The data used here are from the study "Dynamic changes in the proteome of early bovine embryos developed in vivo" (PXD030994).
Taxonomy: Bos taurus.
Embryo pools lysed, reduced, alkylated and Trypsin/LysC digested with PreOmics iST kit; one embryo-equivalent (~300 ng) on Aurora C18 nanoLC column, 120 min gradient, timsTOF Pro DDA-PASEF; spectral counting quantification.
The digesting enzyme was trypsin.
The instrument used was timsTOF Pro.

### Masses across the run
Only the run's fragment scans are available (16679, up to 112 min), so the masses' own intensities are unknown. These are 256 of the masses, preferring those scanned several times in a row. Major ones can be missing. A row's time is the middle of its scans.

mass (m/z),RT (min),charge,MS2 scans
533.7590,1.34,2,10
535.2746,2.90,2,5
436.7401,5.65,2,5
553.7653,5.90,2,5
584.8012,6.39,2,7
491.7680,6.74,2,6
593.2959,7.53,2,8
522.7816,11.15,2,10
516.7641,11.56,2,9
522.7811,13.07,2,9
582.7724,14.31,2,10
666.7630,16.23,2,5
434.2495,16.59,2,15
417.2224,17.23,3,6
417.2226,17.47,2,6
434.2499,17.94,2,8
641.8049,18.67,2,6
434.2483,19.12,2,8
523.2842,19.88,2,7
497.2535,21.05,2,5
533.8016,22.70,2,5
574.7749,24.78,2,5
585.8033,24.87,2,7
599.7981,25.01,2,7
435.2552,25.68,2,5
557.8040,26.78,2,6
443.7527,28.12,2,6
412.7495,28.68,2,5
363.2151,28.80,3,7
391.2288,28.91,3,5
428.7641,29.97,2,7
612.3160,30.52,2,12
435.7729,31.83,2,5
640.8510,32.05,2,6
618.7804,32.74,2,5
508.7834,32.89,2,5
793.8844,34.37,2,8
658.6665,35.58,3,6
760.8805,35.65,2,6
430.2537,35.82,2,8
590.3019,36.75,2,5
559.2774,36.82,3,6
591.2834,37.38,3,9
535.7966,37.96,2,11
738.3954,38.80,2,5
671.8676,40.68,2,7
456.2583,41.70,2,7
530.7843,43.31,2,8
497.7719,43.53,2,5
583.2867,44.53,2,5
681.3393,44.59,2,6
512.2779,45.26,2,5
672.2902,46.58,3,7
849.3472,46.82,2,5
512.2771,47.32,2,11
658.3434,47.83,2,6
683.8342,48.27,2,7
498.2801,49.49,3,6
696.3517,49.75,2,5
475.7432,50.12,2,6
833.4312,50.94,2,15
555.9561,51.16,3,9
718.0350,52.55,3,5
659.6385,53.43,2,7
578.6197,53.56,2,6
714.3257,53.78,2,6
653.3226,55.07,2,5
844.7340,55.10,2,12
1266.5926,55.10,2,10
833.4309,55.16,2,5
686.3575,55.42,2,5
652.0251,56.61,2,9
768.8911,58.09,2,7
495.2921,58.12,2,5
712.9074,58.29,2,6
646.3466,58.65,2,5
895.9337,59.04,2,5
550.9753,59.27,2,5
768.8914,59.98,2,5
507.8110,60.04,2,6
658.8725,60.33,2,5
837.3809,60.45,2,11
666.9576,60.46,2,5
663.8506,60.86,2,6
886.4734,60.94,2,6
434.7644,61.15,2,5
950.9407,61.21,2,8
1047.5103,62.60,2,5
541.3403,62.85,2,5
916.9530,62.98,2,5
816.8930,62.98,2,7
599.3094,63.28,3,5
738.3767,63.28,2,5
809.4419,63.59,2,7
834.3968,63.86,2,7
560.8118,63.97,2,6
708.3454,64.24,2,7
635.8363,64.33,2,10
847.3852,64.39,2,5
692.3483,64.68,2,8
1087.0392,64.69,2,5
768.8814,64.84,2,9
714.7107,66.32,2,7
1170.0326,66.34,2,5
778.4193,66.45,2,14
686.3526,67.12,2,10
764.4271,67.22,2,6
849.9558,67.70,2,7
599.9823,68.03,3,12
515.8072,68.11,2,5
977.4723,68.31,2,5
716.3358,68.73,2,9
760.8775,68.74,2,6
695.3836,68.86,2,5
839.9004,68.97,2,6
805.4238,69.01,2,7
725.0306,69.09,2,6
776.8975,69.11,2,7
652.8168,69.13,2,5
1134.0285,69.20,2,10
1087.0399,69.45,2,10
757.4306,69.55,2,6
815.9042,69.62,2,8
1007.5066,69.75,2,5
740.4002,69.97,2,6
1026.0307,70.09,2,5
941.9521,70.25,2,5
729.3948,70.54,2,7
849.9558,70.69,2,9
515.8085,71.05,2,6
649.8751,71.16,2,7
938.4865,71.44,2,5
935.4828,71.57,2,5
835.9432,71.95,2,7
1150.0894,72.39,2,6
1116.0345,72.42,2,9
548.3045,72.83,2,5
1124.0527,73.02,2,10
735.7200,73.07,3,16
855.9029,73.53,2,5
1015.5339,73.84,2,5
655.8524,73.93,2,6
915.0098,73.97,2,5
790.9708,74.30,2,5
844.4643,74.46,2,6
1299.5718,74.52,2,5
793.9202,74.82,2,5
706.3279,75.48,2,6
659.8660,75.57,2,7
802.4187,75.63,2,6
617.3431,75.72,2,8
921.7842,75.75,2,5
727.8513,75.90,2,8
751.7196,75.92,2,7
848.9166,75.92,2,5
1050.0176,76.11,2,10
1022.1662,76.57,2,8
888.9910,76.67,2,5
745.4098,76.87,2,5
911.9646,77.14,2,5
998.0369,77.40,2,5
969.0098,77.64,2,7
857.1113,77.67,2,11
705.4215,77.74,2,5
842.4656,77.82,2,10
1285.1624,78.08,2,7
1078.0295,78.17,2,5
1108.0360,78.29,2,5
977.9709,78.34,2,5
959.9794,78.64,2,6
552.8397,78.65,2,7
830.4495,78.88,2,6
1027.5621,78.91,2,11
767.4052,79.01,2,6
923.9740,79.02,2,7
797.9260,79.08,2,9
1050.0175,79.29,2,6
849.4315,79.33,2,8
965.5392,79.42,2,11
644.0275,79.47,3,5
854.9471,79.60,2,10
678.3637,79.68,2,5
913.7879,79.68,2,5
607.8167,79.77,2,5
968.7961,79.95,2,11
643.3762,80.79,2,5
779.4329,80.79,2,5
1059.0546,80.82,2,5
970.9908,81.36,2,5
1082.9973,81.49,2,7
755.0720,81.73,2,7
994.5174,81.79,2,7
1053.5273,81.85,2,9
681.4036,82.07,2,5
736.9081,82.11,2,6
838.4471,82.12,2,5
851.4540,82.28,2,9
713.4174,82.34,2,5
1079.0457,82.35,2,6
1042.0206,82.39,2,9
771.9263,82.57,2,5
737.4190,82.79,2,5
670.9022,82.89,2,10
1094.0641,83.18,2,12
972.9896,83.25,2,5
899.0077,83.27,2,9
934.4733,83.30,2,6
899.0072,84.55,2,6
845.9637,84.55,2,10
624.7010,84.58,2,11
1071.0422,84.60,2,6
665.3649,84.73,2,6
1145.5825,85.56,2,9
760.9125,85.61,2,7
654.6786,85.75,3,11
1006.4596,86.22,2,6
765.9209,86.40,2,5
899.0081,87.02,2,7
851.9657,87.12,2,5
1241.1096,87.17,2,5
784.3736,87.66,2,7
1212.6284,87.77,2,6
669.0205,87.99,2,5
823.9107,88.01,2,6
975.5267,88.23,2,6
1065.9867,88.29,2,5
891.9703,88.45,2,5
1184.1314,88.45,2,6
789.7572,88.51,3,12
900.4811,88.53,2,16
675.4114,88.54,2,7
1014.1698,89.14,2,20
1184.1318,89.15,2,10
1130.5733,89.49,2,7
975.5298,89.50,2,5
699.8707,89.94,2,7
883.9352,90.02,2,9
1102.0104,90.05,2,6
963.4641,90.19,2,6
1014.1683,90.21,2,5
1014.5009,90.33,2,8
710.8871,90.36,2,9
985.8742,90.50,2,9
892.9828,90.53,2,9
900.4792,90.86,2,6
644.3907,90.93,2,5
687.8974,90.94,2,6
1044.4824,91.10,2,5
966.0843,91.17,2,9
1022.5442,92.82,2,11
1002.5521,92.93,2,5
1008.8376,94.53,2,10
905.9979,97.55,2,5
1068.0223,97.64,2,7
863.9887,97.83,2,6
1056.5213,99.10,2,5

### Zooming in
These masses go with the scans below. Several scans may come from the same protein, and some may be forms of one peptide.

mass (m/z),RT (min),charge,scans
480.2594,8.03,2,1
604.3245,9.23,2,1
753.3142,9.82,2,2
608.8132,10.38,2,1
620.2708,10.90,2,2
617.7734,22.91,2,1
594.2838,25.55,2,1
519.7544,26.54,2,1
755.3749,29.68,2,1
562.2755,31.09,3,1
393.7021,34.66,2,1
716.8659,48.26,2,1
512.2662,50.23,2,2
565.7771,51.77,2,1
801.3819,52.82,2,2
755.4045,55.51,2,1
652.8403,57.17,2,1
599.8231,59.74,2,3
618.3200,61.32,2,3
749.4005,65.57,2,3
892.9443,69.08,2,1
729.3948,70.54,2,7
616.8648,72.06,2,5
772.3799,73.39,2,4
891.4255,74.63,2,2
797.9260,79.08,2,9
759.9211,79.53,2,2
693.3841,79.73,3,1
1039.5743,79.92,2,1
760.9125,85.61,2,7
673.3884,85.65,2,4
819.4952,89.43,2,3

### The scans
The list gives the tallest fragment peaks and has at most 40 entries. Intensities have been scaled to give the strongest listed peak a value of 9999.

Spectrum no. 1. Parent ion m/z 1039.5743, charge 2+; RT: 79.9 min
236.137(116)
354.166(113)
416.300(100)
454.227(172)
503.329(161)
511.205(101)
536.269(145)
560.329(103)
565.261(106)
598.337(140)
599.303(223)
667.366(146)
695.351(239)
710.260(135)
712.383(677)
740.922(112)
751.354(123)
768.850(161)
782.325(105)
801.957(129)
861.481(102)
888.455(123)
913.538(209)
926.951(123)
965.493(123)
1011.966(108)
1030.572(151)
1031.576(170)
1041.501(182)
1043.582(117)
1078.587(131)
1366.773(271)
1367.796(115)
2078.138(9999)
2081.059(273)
ID: ELNEILPNLEPEALSLRK, fairly high, 90%
From: NLR family pyrin domain containing 8 (NLRP8, E1BL33)
Peak annotations:
416.300  y3
503.329  y4
599.303  b5
695.351  b6-NH3
712.383  b6
861.481  y15++
913.538  y8
1030.572  precursor-H2O++
1366.773  y12
2078.138  precursor

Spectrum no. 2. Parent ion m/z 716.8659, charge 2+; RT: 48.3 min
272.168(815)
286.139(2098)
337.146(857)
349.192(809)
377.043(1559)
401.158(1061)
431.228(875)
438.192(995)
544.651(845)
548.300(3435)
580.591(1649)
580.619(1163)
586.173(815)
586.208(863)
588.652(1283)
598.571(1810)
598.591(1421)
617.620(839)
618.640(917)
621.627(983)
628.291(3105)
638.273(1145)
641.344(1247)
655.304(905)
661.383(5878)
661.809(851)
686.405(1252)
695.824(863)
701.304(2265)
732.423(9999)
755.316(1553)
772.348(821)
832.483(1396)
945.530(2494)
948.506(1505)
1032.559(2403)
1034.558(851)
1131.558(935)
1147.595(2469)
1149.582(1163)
ID: GDIDSNVAISLSNK, fairly high, 90%
From: Platelet-activating factor acetylhydrolase (PLA2G7, Q28017)
Peak annotations:
286.139  b3
401.158  b4
548.300  y5
661.383  y6
701.304  b7
732.423  y7
755.316  b8-NH3
772.348  b8
945.530  y9
1032.559  y10
1147.595  y11

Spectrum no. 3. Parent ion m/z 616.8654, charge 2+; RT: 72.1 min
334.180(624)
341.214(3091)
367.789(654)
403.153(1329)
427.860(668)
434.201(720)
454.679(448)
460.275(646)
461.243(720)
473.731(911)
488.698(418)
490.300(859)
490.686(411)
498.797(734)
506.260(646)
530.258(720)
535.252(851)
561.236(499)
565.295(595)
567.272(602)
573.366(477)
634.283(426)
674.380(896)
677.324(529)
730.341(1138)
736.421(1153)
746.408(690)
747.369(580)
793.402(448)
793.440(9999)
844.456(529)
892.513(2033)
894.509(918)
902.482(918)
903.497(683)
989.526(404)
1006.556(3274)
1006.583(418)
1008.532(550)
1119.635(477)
ID: LLNVGYIEALK, high, 99%
From: Beta-1,4-galactosyltransferase (B4GALT4, F6RH18)
Peak annotations:
341.214  b3
434.201  int NVGY
460.275  y4
573.366  y5
736.421  y6
793.440  y7
892.513  y8
902.482  b8
989.526  y9-NH3
1006.556  y9
1119.635  y10

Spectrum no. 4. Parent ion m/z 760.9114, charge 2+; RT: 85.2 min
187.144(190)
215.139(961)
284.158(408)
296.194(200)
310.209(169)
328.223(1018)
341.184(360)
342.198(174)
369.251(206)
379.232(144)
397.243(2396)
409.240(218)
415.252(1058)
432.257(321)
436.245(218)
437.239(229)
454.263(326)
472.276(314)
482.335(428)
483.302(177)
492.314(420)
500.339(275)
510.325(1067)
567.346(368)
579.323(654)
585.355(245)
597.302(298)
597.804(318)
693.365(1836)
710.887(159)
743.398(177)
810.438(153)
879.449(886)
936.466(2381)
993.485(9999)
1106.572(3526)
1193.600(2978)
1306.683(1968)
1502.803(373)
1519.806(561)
ID: TLLSIGGWNFGTVR, high, 99%
From: Oviduct-specific glycoprotein (OVGP1, Q28042)
Peak annotations:
187.144  a2
215.139  b2
310.209  b3-H2O
328.223  b3
397.243  b4-H2O
415.252  b4
432.257  y4
510.325  b5-H2O
567.346  b6-H2O
579.323  y5
585.355  b6
597.302  y11++
597.804  y11++ isotope
693.365  y6
810.438  b8-H2O
879.449  y7
936.466  y8
993.485  y9
1106.572  y10
1193.600  y11
1306.683  y12

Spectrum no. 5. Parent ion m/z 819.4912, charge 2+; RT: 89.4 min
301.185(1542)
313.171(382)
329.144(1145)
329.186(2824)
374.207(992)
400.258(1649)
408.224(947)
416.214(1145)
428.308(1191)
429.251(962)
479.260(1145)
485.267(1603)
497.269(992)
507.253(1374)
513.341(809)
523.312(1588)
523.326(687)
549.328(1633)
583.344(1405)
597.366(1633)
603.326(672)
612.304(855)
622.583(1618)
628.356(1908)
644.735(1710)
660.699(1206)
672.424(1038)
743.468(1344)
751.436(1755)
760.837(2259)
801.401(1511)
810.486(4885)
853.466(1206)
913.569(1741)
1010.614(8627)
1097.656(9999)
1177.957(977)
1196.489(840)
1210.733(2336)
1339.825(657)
ID: VLSGALSPGLAADLLLK, fairly high, 90%
From: MMAA protein (MMAA, A6QQI8)
Peak annotations:
523.326  b6-H2O
549.328  y11++
597.366  y12-NH3++
628.356  b7
672.424  y6
743.468  y7
810.486  precursor-H2O++
913.569  y9
1010.614  y10
1097.656  y11
1210.733  y12

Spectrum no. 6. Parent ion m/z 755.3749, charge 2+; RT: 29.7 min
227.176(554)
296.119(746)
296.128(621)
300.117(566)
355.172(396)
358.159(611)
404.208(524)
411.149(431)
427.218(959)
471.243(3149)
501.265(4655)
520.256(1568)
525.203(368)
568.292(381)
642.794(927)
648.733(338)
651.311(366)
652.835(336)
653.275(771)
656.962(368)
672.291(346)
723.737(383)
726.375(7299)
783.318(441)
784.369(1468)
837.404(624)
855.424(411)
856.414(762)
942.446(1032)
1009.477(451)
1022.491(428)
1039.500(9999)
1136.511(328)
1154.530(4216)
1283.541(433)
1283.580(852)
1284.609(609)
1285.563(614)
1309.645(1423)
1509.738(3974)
ID: ILEDPSEPQPGEAK, high, 99%
From: Carnitine O-palmitoyltransferase 1, muscle isoform (CPT1A, A0A3Q1M507)
Peak annotations:
227.176  b2
300.117  int DPS
358.159  int LED
404.208  y4
471.243  b4
501.265  y5
520.256  y10++
568.292  b5
726.375  y7
784.369  b7
837.404  y8-H2O
855.424  y8
942.446  y9
1009.477  b9
1022.491  y10-NH3
1039.500  y10
1136.511  y11-H2O
1154.530  y11
1283.580  y12
1509.738  precursor

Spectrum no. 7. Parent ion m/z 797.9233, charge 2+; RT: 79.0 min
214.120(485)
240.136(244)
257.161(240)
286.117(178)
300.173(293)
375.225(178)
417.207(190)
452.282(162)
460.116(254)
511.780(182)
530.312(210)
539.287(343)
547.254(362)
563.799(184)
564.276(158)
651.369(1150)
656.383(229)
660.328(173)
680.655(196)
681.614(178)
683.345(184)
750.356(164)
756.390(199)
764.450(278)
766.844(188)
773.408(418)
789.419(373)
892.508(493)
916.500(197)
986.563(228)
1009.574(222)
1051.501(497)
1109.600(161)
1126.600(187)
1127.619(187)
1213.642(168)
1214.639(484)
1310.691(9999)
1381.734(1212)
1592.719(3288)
ID: AAAAPSSFQLLYDLK, high, 99%
From: C-1-tetrahydrofolate synthase, cytoplasmic (MTHFD1, A4FUD0)
Peak annotations:
214.120  b3
240.136  int AAP
375.225  y3
511.780  y8-NH3++
651.369  y5
660.328  int PSSFQL
764.450  y6
789.419  precursor-NH3++
892.508  y7
1109.600  y9-NH3
1126.600  y9
1213.642  y10
1310.691  y11
1381.734  y12

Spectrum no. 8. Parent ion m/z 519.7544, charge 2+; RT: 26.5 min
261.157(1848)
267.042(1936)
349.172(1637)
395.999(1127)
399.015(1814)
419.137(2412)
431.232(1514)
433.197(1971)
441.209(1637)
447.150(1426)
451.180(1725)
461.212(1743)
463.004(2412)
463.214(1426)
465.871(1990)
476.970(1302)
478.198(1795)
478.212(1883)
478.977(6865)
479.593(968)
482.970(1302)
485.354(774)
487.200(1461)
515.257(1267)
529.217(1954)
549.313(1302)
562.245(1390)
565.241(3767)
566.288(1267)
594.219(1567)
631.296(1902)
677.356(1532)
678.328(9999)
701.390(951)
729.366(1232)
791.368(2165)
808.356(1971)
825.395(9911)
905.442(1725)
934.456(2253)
ID: NVFLSEDSK, high, 99%
From: Ig-like domain-containing protein (LOC522128, A0A3Q1N5Z4)
Peak annotations:
349.172  y3
419.137  int SEDS
478.212  y4
565.241  y5
678.328  y6
825.395  y7

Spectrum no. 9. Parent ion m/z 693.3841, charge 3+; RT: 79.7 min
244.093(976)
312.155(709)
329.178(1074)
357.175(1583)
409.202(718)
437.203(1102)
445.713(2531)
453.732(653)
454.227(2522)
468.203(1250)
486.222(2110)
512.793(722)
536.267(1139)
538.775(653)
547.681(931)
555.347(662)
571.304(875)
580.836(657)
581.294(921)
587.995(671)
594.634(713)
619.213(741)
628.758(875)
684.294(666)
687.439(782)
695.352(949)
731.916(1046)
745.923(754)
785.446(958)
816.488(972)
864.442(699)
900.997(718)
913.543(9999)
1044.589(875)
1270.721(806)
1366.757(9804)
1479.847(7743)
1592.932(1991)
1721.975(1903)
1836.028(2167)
ID: ELNEILPNLEPEALSLRK, fairly high, 90%
From: NLR family pyrin domain containing 8 (NLRP8, E1BL33)
Peak annotations:
244.093  int NE
329.178  a3
357.175  b3
454.227  int PNLE
468.203  b4-H2O
486.222  b4
512.793  y9-H2O++
581.294  b5-H2O
687.439  y6
695.352  b6-NH3
731.916  y13-NH3++
816.488  y7
913.543  y8
1366.757  y12
1479.847  y13
1592.932  y14
1721.975  y15
1836.028  y16

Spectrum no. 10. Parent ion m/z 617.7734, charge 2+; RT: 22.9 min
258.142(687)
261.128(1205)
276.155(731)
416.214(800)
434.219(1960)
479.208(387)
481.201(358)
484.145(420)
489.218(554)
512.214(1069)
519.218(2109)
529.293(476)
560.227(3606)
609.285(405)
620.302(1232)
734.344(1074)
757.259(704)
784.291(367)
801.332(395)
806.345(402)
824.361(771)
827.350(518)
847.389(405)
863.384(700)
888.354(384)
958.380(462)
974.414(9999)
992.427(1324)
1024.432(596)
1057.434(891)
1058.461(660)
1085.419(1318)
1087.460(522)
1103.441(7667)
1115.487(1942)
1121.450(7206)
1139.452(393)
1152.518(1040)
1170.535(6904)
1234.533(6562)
ID: not identified

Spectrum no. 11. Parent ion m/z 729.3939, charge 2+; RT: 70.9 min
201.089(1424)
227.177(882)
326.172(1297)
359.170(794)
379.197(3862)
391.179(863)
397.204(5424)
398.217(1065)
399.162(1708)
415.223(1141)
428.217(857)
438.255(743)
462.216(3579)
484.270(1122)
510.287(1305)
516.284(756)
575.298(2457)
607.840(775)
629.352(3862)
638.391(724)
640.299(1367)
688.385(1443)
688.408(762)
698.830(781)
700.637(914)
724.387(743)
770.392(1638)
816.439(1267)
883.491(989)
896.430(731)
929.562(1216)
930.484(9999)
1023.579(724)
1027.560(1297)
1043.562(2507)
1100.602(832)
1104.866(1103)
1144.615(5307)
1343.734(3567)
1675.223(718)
ID: EAITINQLLADEK, high, 99%
From: Protein-arginine deiminase (PADI6, A0AAA9TGP5)
Peak annotations:
201.089  b2
391.179  y3
397.204  b4-H2O
415.223  b4
462.216  y4
510.287  b5-H2O
575.298  y5
629.352  y11++
688.385  y6
770.392  b7
816.439  y7
883.491  b8
930.484  y8
1043.562  y9
1144.615  y10

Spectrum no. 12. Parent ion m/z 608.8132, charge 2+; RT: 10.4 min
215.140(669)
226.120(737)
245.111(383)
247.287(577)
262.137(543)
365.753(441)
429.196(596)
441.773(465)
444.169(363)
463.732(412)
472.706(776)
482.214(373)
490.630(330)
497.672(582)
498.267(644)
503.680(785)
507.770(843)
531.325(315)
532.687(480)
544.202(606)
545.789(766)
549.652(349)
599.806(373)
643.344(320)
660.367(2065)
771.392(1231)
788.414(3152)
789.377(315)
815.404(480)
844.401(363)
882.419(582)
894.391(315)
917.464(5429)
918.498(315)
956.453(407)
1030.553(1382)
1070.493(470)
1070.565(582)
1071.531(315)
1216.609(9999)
ID: GEIEQERIDK, medium, 70%; alternatively GEIEQERLDK, very low, 25%
The I/L forms fit the peaks equally well.
From: Calcium-transporting ATPase (ATP2B1, A0A3Q1ND98)
Peak annotations for the first candidate:
245.111  y2-NH3
262.137  y2
429.196  b4
531.325  y4
599.806  precursor-H2O++
643.344  y5-NH3
660.367  y5
771.392  y6-NH3
788.414  y6
917.464  y7
1030.553  y8
1070.493  b9
1216.609  precursor

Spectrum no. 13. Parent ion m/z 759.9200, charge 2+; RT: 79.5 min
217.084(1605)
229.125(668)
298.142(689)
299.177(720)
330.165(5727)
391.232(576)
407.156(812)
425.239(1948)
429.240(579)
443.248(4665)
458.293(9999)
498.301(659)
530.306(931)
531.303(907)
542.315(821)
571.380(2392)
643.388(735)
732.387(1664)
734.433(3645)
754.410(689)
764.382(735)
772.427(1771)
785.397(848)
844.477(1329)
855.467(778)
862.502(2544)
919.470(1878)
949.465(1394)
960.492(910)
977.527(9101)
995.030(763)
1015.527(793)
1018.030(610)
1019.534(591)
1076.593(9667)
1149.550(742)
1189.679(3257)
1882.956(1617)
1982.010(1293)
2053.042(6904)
ID: SELLVDQYLPLTK, high, 99%
From: Perilipin-2 (PLIN2, Q9TUM6)
Peak annotations:
217.084  b2
330.165  b3
407.156  int DQY
425.239  b4-H2O
443.248  b4
458.293  y4
542.315  b5
571.380  y5
734.433  y6
785.397  b7
862.502  y7
960.492  y8-NH3
977.527  y8
1076.593  y9
1189.679  y10

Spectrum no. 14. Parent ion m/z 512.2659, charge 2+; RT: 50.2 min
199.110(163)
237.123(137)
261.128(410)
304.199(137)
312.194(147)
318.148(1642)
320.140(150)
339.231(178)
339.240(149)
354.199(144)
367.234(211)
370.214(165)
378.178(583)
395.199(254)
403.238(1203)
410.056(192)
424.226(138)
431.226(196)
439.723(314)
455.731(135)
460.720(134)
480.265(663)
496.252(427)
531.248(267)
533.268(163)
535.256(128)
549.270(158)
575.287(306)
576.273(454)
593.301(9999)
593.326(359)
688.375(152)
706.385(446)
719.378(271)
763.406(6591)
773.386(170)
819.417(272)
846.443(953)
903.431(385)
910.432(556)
ID: LM(ox)GLPTYGR, high, 99%
From: Oviduct-specific glycoprotein (OVGP1, Q28042)
Peak annotations:
261.128  b2
318.148  b3
367.234  b4-CH4SO
378.178  y3-NH3
395.199  y3
403.238  a4
431.226  b4
455.731  y8++
480.265  precursor-CH4SO++
496.252  y4
575.287  y5-H2O
576.273  y5-NH3
593.301  y5
688.375  y6-H2O
706.385  y6
763.406  y7
846.443  y8-CH4SO
910.432  y8

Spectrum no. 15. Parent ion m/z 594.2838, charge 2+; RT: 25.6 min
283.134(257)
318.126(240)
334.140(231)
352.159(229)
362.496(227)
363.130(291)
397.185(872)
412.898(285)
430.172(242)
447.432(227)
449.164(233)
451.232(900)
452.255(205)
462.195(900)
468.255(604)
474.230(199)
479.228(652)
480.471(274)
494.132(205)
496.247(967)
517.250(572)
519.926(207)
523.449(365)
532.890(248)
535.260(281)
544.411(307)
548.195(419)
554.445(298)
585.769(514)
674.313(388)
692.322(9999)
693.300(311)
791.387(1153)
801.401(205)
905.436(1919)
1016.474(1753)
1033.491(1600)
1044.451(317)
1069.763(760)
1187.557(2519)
ID: GPQNVPFEGDK, fairly high, 90%
From: 6-phosphogluconate dehydrogenase, decarboxylating (PGD, A0A3S5ZPM3)
Peak annotations:
334.140  int FEG
397.185  b4
449.164  int FEGD
468.255  a5
479.228  b5-NH3
496.247  b5
517.250  y9++
585.769  precursor-NH3++
674.313  y6-H2O
692.322  y6
791.387  y7
905.436  y8
1016.474  y9-NH3
1033.491  y9
1187.557  precursor

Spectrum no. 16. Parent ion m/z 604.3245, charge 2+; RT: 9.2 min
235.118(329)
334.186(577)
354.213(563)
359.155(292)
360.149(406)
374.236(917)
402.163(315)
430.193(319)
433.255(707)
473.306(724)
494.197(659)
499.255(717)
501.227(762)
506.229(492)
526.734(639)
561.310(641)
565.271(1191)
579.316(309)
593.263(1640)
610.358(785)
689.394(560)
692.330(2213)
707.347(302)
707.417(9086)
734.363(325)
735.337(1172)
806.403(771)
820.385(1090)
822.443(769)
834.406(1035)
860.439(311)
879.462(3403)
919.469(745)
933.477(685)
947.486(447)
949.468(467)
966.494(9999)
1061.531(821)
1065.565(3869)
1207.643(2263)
ID: AAVSGDPHVVQK, high, 99%
From: Oviduct-specific glycoprotein (OVGP1, Q28042)
Peak annotations:
235.118  int PH
334.186  int PHV
354.213  y6++
359.155  int VSGD
374.236  y3
433.255  int PHVV
473.306  y4
501.227  b6
561.310  int PHVVQ
610.358  y5
707.347  a8
707.417  y6
735.337  b8
822.443  y7
834.406  b9
879.462  y8
933.477  b10
949.468  y9-NH3
966.494  y9
1061.531  b11
1065.565  y10
1207.643  precursor

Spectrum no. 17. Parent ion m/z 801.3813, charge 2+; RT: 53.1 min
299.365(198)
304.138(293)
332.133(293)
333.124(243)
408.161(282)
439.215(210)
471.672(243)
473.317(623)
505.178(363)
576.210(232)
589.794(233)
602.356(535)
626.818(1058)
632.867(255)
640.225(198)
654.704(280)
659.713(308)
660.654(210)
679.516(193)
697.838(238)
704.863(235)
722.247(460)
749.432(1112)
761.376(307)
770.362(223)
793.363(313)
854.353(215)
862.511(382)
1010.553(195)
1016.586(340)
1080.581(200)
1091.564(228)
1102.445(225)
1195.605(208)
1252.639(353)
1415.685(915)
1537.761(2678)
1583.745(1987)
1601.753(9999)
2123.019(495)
ID: EGYGDAM(ox)LFEGLRK, high, 99%
From: Protein-arginine deiminase (PADI6, A0AAA9TGP5)
Peak annotations:
473.317  y4
589.794  y10-NH3++
602.356  y5
626.818  y11++
722.247  b7-H2O
749.432  y6
862.511  y7
1016.586  y9-CH4SO
1080.581  y9
1195.605  y10
1252.639  y11
1415.685  y12
1601.753  precursor

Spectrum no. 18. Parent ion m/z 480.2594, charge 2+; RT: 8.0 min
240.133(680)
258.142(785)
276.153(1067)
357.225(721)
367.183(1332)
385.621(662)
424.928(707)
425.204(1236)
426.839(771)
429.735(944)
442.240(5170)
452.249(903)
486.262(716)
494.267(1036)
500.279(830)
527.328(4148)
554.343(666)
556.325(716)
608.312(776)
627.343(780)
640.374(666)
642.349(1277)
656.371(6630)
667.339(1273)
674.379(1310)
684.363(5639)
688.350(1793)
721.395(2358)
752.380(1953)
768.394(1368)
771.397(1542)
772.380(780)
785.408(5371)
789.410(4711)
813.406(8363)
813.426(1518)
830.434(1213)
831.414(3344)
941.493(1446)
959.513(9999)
ID: GLDRIEEK, high, 99%
From: Perilipin-2 (PLIN2, Q9TUM6)
Peak annotations:
258.142  a3
276.153  y2
442.240  b4
656.371  y5-H2O
667.339  b6-NH3
674.379  y5
684.363  b6
771.397  y6-H2O
772.380  y6-NH3
785.408  a7
789.410  y6
813.406  b7
959.513  precursor

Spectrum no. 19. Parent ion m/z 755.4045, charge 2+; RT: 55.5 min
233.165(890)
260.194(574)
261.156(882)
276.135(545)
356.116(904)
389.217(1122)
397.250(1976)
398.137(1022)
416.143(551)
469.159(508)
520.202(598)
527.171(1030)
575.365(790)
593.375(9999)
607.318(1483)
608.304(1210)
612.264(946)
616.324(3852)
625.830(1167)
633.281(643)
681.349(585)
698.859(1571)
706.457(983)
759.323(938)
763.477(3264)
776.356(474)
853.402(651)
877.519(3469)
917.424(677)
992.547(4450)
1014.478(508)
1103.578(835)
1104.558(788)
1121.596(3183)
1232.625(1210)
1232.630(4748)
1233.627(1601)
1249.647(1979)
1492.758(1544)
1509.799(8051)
ID: LFQEDNGLPVHLK, low, 50%; alternatively LFQEDNGIPVHLK, low, 50%
The I/L forms fit the peaks equally well.
From: Cytochrome c oxidase subunit 7A1, mitochondrial (COX7A1, P07470) (or a close relative)
Peak annotations for the first candidate:
233.165  a2
260.194  y2
261.156  b2
276.135  int FQ
389.217  b3
397.250  y3
520.202  int FQED
593.375  y5
616.324  y11-H2O++
633.281  b5
698.859  y12++
706.457  y6
763.477  y7
877.519  y8
917.424  b8
992.547  y9
1014.478  b9
1103.578  y10-H2O
1104.558  y10-NH3
1121.596  y10
1232.625  y11-NH3
1233.627  y11-NH3 isotope
1249.647  y11
1509.799  precursor

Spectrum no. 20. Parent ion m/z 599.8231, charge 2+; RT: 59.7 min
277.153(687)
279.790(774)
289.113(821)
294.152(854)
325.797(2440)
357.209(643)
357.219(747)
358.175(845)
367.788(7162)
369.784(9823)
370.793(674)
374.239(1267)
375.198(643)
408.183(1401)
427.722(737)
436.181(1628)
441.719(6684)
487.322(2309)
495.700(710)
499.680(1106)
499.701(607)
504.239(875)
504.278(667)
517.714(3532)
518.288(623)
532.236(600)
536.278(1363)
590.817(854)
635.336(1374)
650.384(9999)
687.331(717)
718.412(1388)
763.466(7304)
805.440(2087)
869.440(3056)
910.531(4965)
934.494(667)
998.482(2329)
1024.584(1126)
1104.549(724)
ID: SSNFLYLQVK, high, 99%
From: Protein HTATIP2 (HTATIP2, A0AAA9SZM8)
Peak annotations:
289.113  b3
357.209  y3-NH3
374.239  y3
375.198  int NFL
408.183  a4
436.181  b4
487.322  y4
504.278  y8-NH3++
532.236  b5-NH3
590.817  precursor-H2O++
650.384  y5
763.466  y6
910.531  y7
1024.584  y8

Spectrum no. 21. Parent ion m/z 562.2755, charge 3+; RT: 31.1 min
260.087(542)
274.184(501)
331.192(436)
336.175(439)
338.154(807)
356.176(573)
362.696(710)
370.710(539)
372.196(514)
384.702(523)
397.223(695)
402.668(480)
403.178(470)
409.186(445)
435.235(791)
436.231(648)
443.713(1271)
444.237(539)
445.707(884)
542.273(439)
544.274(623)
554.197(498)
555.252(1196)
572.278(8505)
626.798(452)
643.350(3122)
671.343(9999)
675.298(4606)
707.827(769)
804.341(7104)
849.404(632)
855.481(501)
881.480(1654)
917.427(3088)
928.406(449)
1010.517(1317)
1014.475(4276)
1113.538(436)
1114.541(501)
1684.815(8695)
ID: TNRAEVPIECHYPR, high, 99%
From: Zona pellucida sperm-binding protein 3 (ZP3, P48830)
Peak annotations:
336.175  b6++
338.154  y5++
372.196  b3
384.702  b7++
402.668  y6++
435.235  y3
555.252  b5-NH3
572.278  b5
643.350  a6
671.343  b6
675.298  y5
804.341  y6
881.480  b8
917.427  y7
1010.517  b9
1014.475  y8
1113.538  b10
1114.541  b10 isotope
1684.815  precursor

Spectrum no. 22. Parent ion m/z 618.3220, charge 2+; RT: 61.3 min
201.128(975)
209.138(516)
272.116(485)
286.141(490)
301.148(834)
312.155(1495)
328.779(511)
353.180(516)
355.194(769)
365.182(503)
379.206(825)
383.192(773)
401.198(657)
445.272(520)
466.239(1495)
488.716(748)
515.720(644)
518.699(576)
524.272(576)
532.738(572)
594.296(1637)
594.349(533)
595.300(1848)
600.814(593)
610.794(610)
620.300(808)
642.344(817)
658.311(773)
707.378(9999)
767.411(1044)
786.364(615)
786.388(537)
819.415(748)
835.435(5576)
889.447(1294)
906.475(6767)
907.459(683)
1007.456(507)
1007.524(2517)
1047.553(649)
ID: DLTAQIQSFGR, high, 99%
From: Golgin B1 (GOLGB1, A0AAA9SMB5)
Peak annotations:
301.148  int TAQ
312.155  b3-H2O
379.206  y3
383.192  b4-H2O
401.198  b4
466.239  y4
594.296  y5
642.344  b6
707.378  y6
835.435  y7
889.447  y8-NH3
906.475  y8
1007.524  y9

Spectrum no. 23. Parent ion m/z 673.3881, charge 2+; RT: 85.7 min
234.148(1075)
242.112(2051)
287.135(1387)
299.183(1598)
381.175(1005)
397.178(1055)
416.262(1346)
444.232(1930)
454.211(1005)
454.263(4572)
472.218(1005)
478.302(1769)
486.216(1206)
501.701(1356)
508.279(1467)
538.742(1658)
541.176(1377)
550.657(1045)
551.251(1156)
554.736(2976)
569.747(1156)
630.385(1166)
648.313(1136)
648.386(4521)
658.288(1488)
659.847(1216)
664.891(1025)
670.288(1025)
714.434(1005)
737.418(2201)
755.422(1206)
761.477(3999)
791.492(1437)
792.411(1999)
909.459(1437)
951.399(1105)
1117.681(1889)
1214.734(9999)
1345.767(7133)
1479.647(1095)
ID: MPGSVLLTSLLSK, high, 99%
From: NLR family pyrin domain containing 8 (NLRP8, E1BL33)
Peak annotations:
234.148  y2
242.112  int PGS
454.211  b5-H2O
454.263  int PGSVL
472.218  b5
630.385  y6-H2O
648.386  y6
664.891  precursor-NH3++
761.477  y7
1117.681  y11
1214.734  y12
1345.767  precursor

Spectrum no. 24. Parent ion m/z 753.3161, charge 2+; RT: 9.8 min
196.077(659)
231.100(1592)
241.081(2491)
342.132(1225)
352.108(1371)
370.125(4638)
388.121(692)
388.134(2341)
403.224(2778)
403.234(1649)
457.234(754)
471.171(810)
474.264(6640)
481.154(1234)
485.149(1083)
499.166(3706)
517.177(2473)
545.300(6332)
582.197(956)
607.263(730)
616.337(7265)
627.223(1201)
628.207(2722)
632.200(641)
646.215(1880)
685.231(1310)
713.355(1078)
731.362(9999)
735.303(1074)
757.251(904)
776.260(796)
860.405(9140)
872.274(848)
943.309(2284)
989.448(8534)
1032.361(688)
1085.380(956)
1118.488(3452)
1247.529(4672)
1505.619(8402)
ID: EEEEEEDAAAGQAK, high, 99%
From: Calreticulin (CALR, P52193)
Peak annotations:
241.081  b2-H2O
370.125  b3-H2O
388.134  b3
403.224  y4
457.234  y5-NH3
474.264  y5
499.166  b4-H2O
517.177  b4
545.300  y6
616.337  y7
628.207  b5-H2O
646.215  b5
713.355  y8-H2O
731.362  y8
757.251  b6-H2O
860.405  y9
872.274  b7-H2O
943.309  b8-H2O
989.448  y10
1032.361  b9
1085.380  b10-H2O
1118.488  y11
1247.529  y12
1505.619  precursor

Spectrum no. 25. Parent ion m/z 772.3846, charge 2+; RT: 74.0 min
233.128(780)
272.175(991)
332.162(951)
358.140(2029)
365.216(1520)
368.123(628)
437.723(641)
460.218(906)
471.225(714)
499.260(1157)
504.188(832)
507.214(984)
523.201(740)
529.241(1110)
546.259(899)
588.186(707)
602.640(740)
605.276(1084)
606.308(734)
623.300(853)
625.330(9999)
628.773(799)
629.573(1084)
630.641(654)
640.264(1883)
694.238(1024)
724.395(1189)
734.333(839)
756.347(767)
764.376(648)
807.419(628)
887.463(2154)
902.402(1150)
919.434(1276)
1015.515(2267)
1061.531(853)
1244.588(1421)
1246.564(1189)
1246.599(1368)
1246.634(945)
ID: WINDQYVPYAFK, high, 99%
From: Oviduct-specific glycoprotein (OVGP1, Q28042)
Peak annotations:
272.175  a2
365.216  y3
529.241  b4
625.330  y5
640.264  b5-NH3
724.395  y6
887.463  y7
902.402  b7-NH3
919.434  b7
1015.515  y8
1244.588  y10

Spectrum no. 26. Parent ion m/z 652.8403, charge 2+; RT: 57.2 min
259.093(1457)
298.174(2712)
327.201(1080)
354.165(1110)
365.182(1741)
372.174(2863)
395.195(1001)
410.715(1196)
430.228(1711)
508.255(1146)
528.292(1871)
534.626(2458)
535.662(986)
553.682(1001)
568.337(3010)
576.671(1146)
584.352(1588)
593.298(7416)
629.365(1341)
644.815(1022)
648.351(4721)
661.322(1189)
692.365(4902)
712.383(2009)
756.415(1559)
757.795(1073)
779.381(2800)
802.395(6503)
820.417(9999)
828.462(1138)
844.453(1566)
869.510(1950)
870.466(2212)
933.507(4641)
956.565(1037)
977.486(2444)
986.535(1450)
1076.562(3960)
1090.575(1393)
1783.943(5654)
ID: EELLQVVEAM(ox)K, high, 99%
From: Kinesin-like protein KIF20A (KIF20A, Q29RT6)
Peak annotations:
259.093  b2
327.201  int QVV
354.165  b3-H2O
365.182  y3
372.174  b3
410.715  y7++
430.228  y4-CH4SO
593.298  y5
692.365  y6
712.383  b6
820.417  y7
869.510  y8-CH4SO
933.507  y8

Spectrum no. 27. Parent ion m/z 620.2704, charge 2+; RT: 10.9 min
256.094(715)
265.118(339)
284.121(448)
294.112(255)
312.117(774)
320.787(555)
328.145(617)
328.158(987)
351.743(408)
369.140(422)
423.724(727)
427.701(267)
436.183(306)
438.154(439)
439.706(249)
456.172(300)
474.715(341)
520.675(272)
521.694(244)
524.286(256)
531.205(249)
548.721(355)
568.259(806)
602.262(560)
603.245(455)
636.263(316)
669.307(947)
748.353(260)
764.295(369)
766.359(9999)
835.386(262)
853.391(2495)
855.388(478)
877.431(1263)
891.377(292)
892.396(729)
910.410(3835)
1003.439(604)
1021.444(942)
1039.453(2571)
ID: EAEGSPTEYEK, high, 99%
From: Nuclear autoantigenic sperm protein (NASP, Q2T9P4)
Peak annotations:
312.117  b3-H2O
369.140  b4-H2O
456.172  b5-H2O
568.259  y4
669.307  y5
748.353  y6-H2O
766.359  y6
835.386  y7-H2O
853.391  y7
892.396  y8-H2O
910.410  y8
1021.444  y9-H2O
1039.453  y9

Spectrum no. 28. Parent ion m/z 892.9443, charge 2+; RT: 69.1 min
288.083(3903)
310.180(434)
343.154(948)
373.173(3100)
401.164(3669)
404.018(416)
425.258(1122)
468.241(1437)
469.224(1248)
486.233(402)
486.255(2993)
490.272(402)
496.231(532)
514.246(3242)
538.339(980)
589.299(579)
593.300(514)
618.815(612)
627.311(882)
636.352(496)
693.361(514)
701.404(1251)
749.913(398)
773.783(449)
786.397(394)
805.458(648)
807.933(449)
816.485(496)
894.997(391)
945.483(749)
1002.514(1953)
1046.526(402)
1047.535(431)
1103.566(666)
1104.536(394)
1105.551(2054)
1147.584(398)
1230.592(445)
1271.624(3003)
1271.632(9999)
ID: GDDLLPAGTEDYIHIR, high, 99%
From: Eukaryotic translation initiation factor 1 (EIF1, Q5E938)
Peak annotations:
288.083  b3
373.173  a4
401.164  b4
425.258  y3
486.255  a5
496.231  b5-H2O
514.246  b5
538.339  y4
593.300  b6-H2O
627.311  y11-H2O++
701.404  y5
945.483  y7
1046.526  y8
1047.535  y8 isotope
1103.566  y9
1271.632  y11

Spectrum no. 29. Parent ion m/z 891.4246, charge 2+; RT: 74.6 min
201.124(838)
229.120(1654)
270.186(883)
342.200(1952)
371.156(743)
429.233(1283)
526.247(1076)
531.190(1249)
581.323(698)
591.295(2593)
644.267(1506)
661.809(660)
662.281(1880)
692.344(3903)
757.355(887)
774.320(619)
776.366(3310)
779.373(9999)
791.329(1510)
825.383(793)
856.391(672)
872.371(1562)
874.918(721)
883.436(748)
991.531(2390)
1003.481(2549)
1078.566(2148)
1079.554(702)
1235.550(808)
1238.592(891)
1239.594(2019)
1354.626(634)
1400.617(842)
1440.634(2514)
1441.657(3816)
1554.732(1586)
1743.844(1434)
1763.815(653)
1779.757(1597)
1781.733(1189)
ID: DLLSDC(cam)SVISTSLEDK, high, 99%
From: Kinesin-like protein KIF20A (KIF20A, Q29RT6)
Peak annotations:
201.124  a2
229.120  b2
342.200  b3
429.233  b4
526.247  b5-H2O
591.295  y5
692.344  y6
779.373  y7
791.329  b7
872.371  b8-H2O
991.531  y9
1003.481  b9
1078.566  y10
1238.592  y11
1440.634  y13

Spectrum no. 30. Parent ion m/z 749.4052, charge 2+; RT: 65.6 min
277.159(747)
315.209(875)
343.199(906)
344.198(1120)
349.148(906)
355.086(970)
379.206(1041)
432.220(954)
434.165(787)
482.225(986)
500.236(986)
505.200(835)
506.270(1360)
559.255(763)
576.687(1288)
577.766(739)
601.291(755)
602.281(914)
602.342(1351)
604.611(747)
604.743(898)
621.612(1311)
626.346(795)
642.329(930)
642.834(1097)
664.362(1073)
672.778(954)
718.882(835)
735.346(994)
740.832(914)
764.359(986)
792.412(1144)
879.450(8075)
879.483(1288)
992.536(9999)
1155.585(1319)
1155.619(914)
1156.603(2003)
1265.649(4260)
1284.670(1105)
ID: TLQYLSQGDVVFK, fairly high, 90%
From: Small ribosomal subunit protein mS25 (MRPS25, P82669)
Peak annotations:
277.159  y2-NH3
315.209  a3
343.199  b3
506.270  b4
642.329  y11++
642.834  y11++ isotope
664.362  y6
792.412  y7
879.450  y8
992.536  y9
1155.619  y10
1265.649  y11-H2O

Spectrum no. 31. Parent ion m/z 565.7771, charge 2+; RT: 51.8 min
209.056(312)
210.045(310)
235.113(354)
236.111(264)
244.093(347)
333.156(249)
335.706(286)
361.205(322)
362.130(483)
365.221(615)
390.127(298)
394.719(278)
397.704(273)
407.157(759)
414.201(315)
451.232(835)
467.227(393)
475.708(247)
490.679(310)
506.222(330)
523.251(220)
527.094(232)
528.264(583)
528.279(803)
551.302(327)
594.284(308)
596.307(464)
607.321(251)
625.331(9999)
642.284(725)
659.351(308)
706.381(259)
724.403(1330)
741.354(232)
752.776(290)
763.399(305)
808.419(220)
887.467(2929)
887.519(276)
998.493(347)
Relative to scan 25, the neutral mass is about 413.21 Da lighter. The peaks in common include that scan's y3, y5, y6 and y7. Shifted by that mass: scan 25's b7 to 506.222 (b4 here).
ID: DQYVPYAFK, high, 99%
From: Oviduct-specific glycoprotein (OVGP1, Q28042)
Peak annotations:
244.093  b2
365.221  y3
390.127  b3-NH3
407.157  b3
506.222  b4
528.279  y4
625.331  y5
724.403  y6
887.467  y7
998.493  y8-NH3

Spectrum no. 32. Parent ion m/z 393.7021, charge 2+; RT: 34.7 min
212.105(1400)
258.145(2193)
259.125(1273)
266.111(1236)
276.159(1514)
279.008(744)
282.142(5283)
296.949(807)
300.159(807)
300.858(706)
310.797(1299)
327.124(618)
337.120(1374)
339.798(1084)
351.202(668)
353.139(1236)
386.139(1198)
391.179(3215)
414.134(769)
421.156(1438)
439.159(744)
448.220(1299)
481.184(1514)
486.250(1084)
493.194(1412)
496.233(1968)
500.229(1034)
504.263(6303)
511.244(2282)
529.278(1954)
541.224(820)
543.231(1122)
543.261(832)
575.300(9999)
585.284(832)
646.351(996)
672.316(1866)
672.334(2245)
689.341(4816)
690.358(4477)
ID: PNALDEK, high, 99%
From: ADP-ribosylation factor-like protein 8B (ARL8B, Q2KI07)
Peak annotations:
258.145  y2-H2O
259.125  y2-NH3
266.111  b3-NH3
391.179  y3
486.250  y4-H2O
504.263  y4
511.244  b5
575.300  y5
672.316  y6-NH3
689.341  y6

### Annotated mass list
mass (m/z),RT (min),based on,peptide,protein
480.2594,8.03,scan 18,GLDRIEEK,PLIN2
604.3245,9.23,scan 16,AAVSGDPHVVQK,OVGP1
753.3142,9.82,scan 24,EEEEEEDAAAGQAK,CALR
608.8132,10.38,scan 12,GEIEQERIDK (I or L uncertain),ATP2B1
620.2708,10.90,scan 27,EAEGSPTEYEK,NASP
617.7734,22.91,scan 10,unknown,-
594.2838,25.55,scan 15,GPQNVPFEGDK,PGD
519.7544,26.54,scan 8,NVFLSEDSK,Ig-like domain-containing protein (A0A3Q1N5Z4)
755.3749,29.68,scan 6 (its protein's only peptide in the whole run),ILEDPSEPQPGEAK,CPT1A (rests on one peptide)
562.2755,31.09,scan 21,TNRAEVPIECHYPR,ZP3
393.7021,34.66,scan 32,PNALDEK,ARL8B
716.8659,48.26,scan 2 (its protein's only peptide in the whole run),GDIDSNVAISLSNK,PLA2G7 (rests on one peptide)
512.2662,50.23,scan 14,LM(ox)GLPTYGR,OVGP1
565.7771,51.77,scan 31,DQYVPYAFK,OVGP1
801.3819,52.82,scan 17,EGYGDAM(ox)LFEGLRK,PADI6
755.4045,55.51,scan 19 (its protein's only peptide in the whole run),LFQEDNGLPVHLK (I or L uncertain),COX7A1 (or a close relative) (rests on one peptide)
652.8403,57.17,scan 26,EELLQVVEAM(ox)K,KIF20A
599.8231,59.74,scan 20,SSNFLYLQVK,HTATIP2
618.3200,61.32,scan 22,DLTAQIQSFGR,GOLGB1
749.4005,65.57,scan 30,TLQYLSQGDVVFK,MRPS25
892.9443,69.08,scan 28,GDDLLPAGTEDYIHIR,EIF1
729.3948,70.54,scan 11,EAITINQLLADEK,PADI6
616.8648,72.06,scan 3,LLNVGYIEALK,B4GALT4
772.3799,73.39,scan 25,WINDQYVPYAFK,OVGP1
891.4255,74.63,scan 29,DLLSDC(cam)SVISTSLEDK,KIF20A
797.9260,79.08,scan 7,AAAAPSSFQLLYDLK,MTHFD1
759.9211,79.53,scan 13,SELLVDQYLPLTK,PLIN2
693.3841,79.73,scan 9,ELNEILPNLEPEALSLRK,NLRP8
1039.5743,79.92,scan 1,ELNEILPNLEPEALSLRK,NLRP8
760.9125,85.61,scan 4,TLLSIGGWNFGTVR,OVGP1
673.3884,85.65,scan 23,MPGSVLLTSLLSK,NLRP8
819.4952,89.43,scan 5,VLSGALSPGLAADLLLK,MMAA

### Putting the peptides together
- Scans 1, 9 and 23: 2 peptides of NLR family pyrin domain containing 8 (NLRP8, E1BL33). These scans cover residues 122-139 and 312-324 of its 1061 residues.
- Scans 4, 14, 16, 25 and 31: 5 peptides of Oviduct-specific glycoprotein (OVGP1, Q28042). These scans cover residues 90-103, 180-191, 254-262 and 310-321 of its 537 residues.
- Scans 11 and 17: 2 peptides of Protein-arginine deiminase (PADI6, A0AAA9TGP5). These scans cover residues 514-527 and 536-548 of its 688 residues.
- Scans 13 and 18: 2 peptides of Perilipin-2 (PLIN2, Q9TUM6). These scans cover residues 86-93 and 183-195 of its 450 residues.
- Scans 26 and 29: 2 peptides of Kinesin-like protein KIF20A (KIF20A, Q29RT6). These scans cover residues 38-53 and 560-570 of its 888 residues.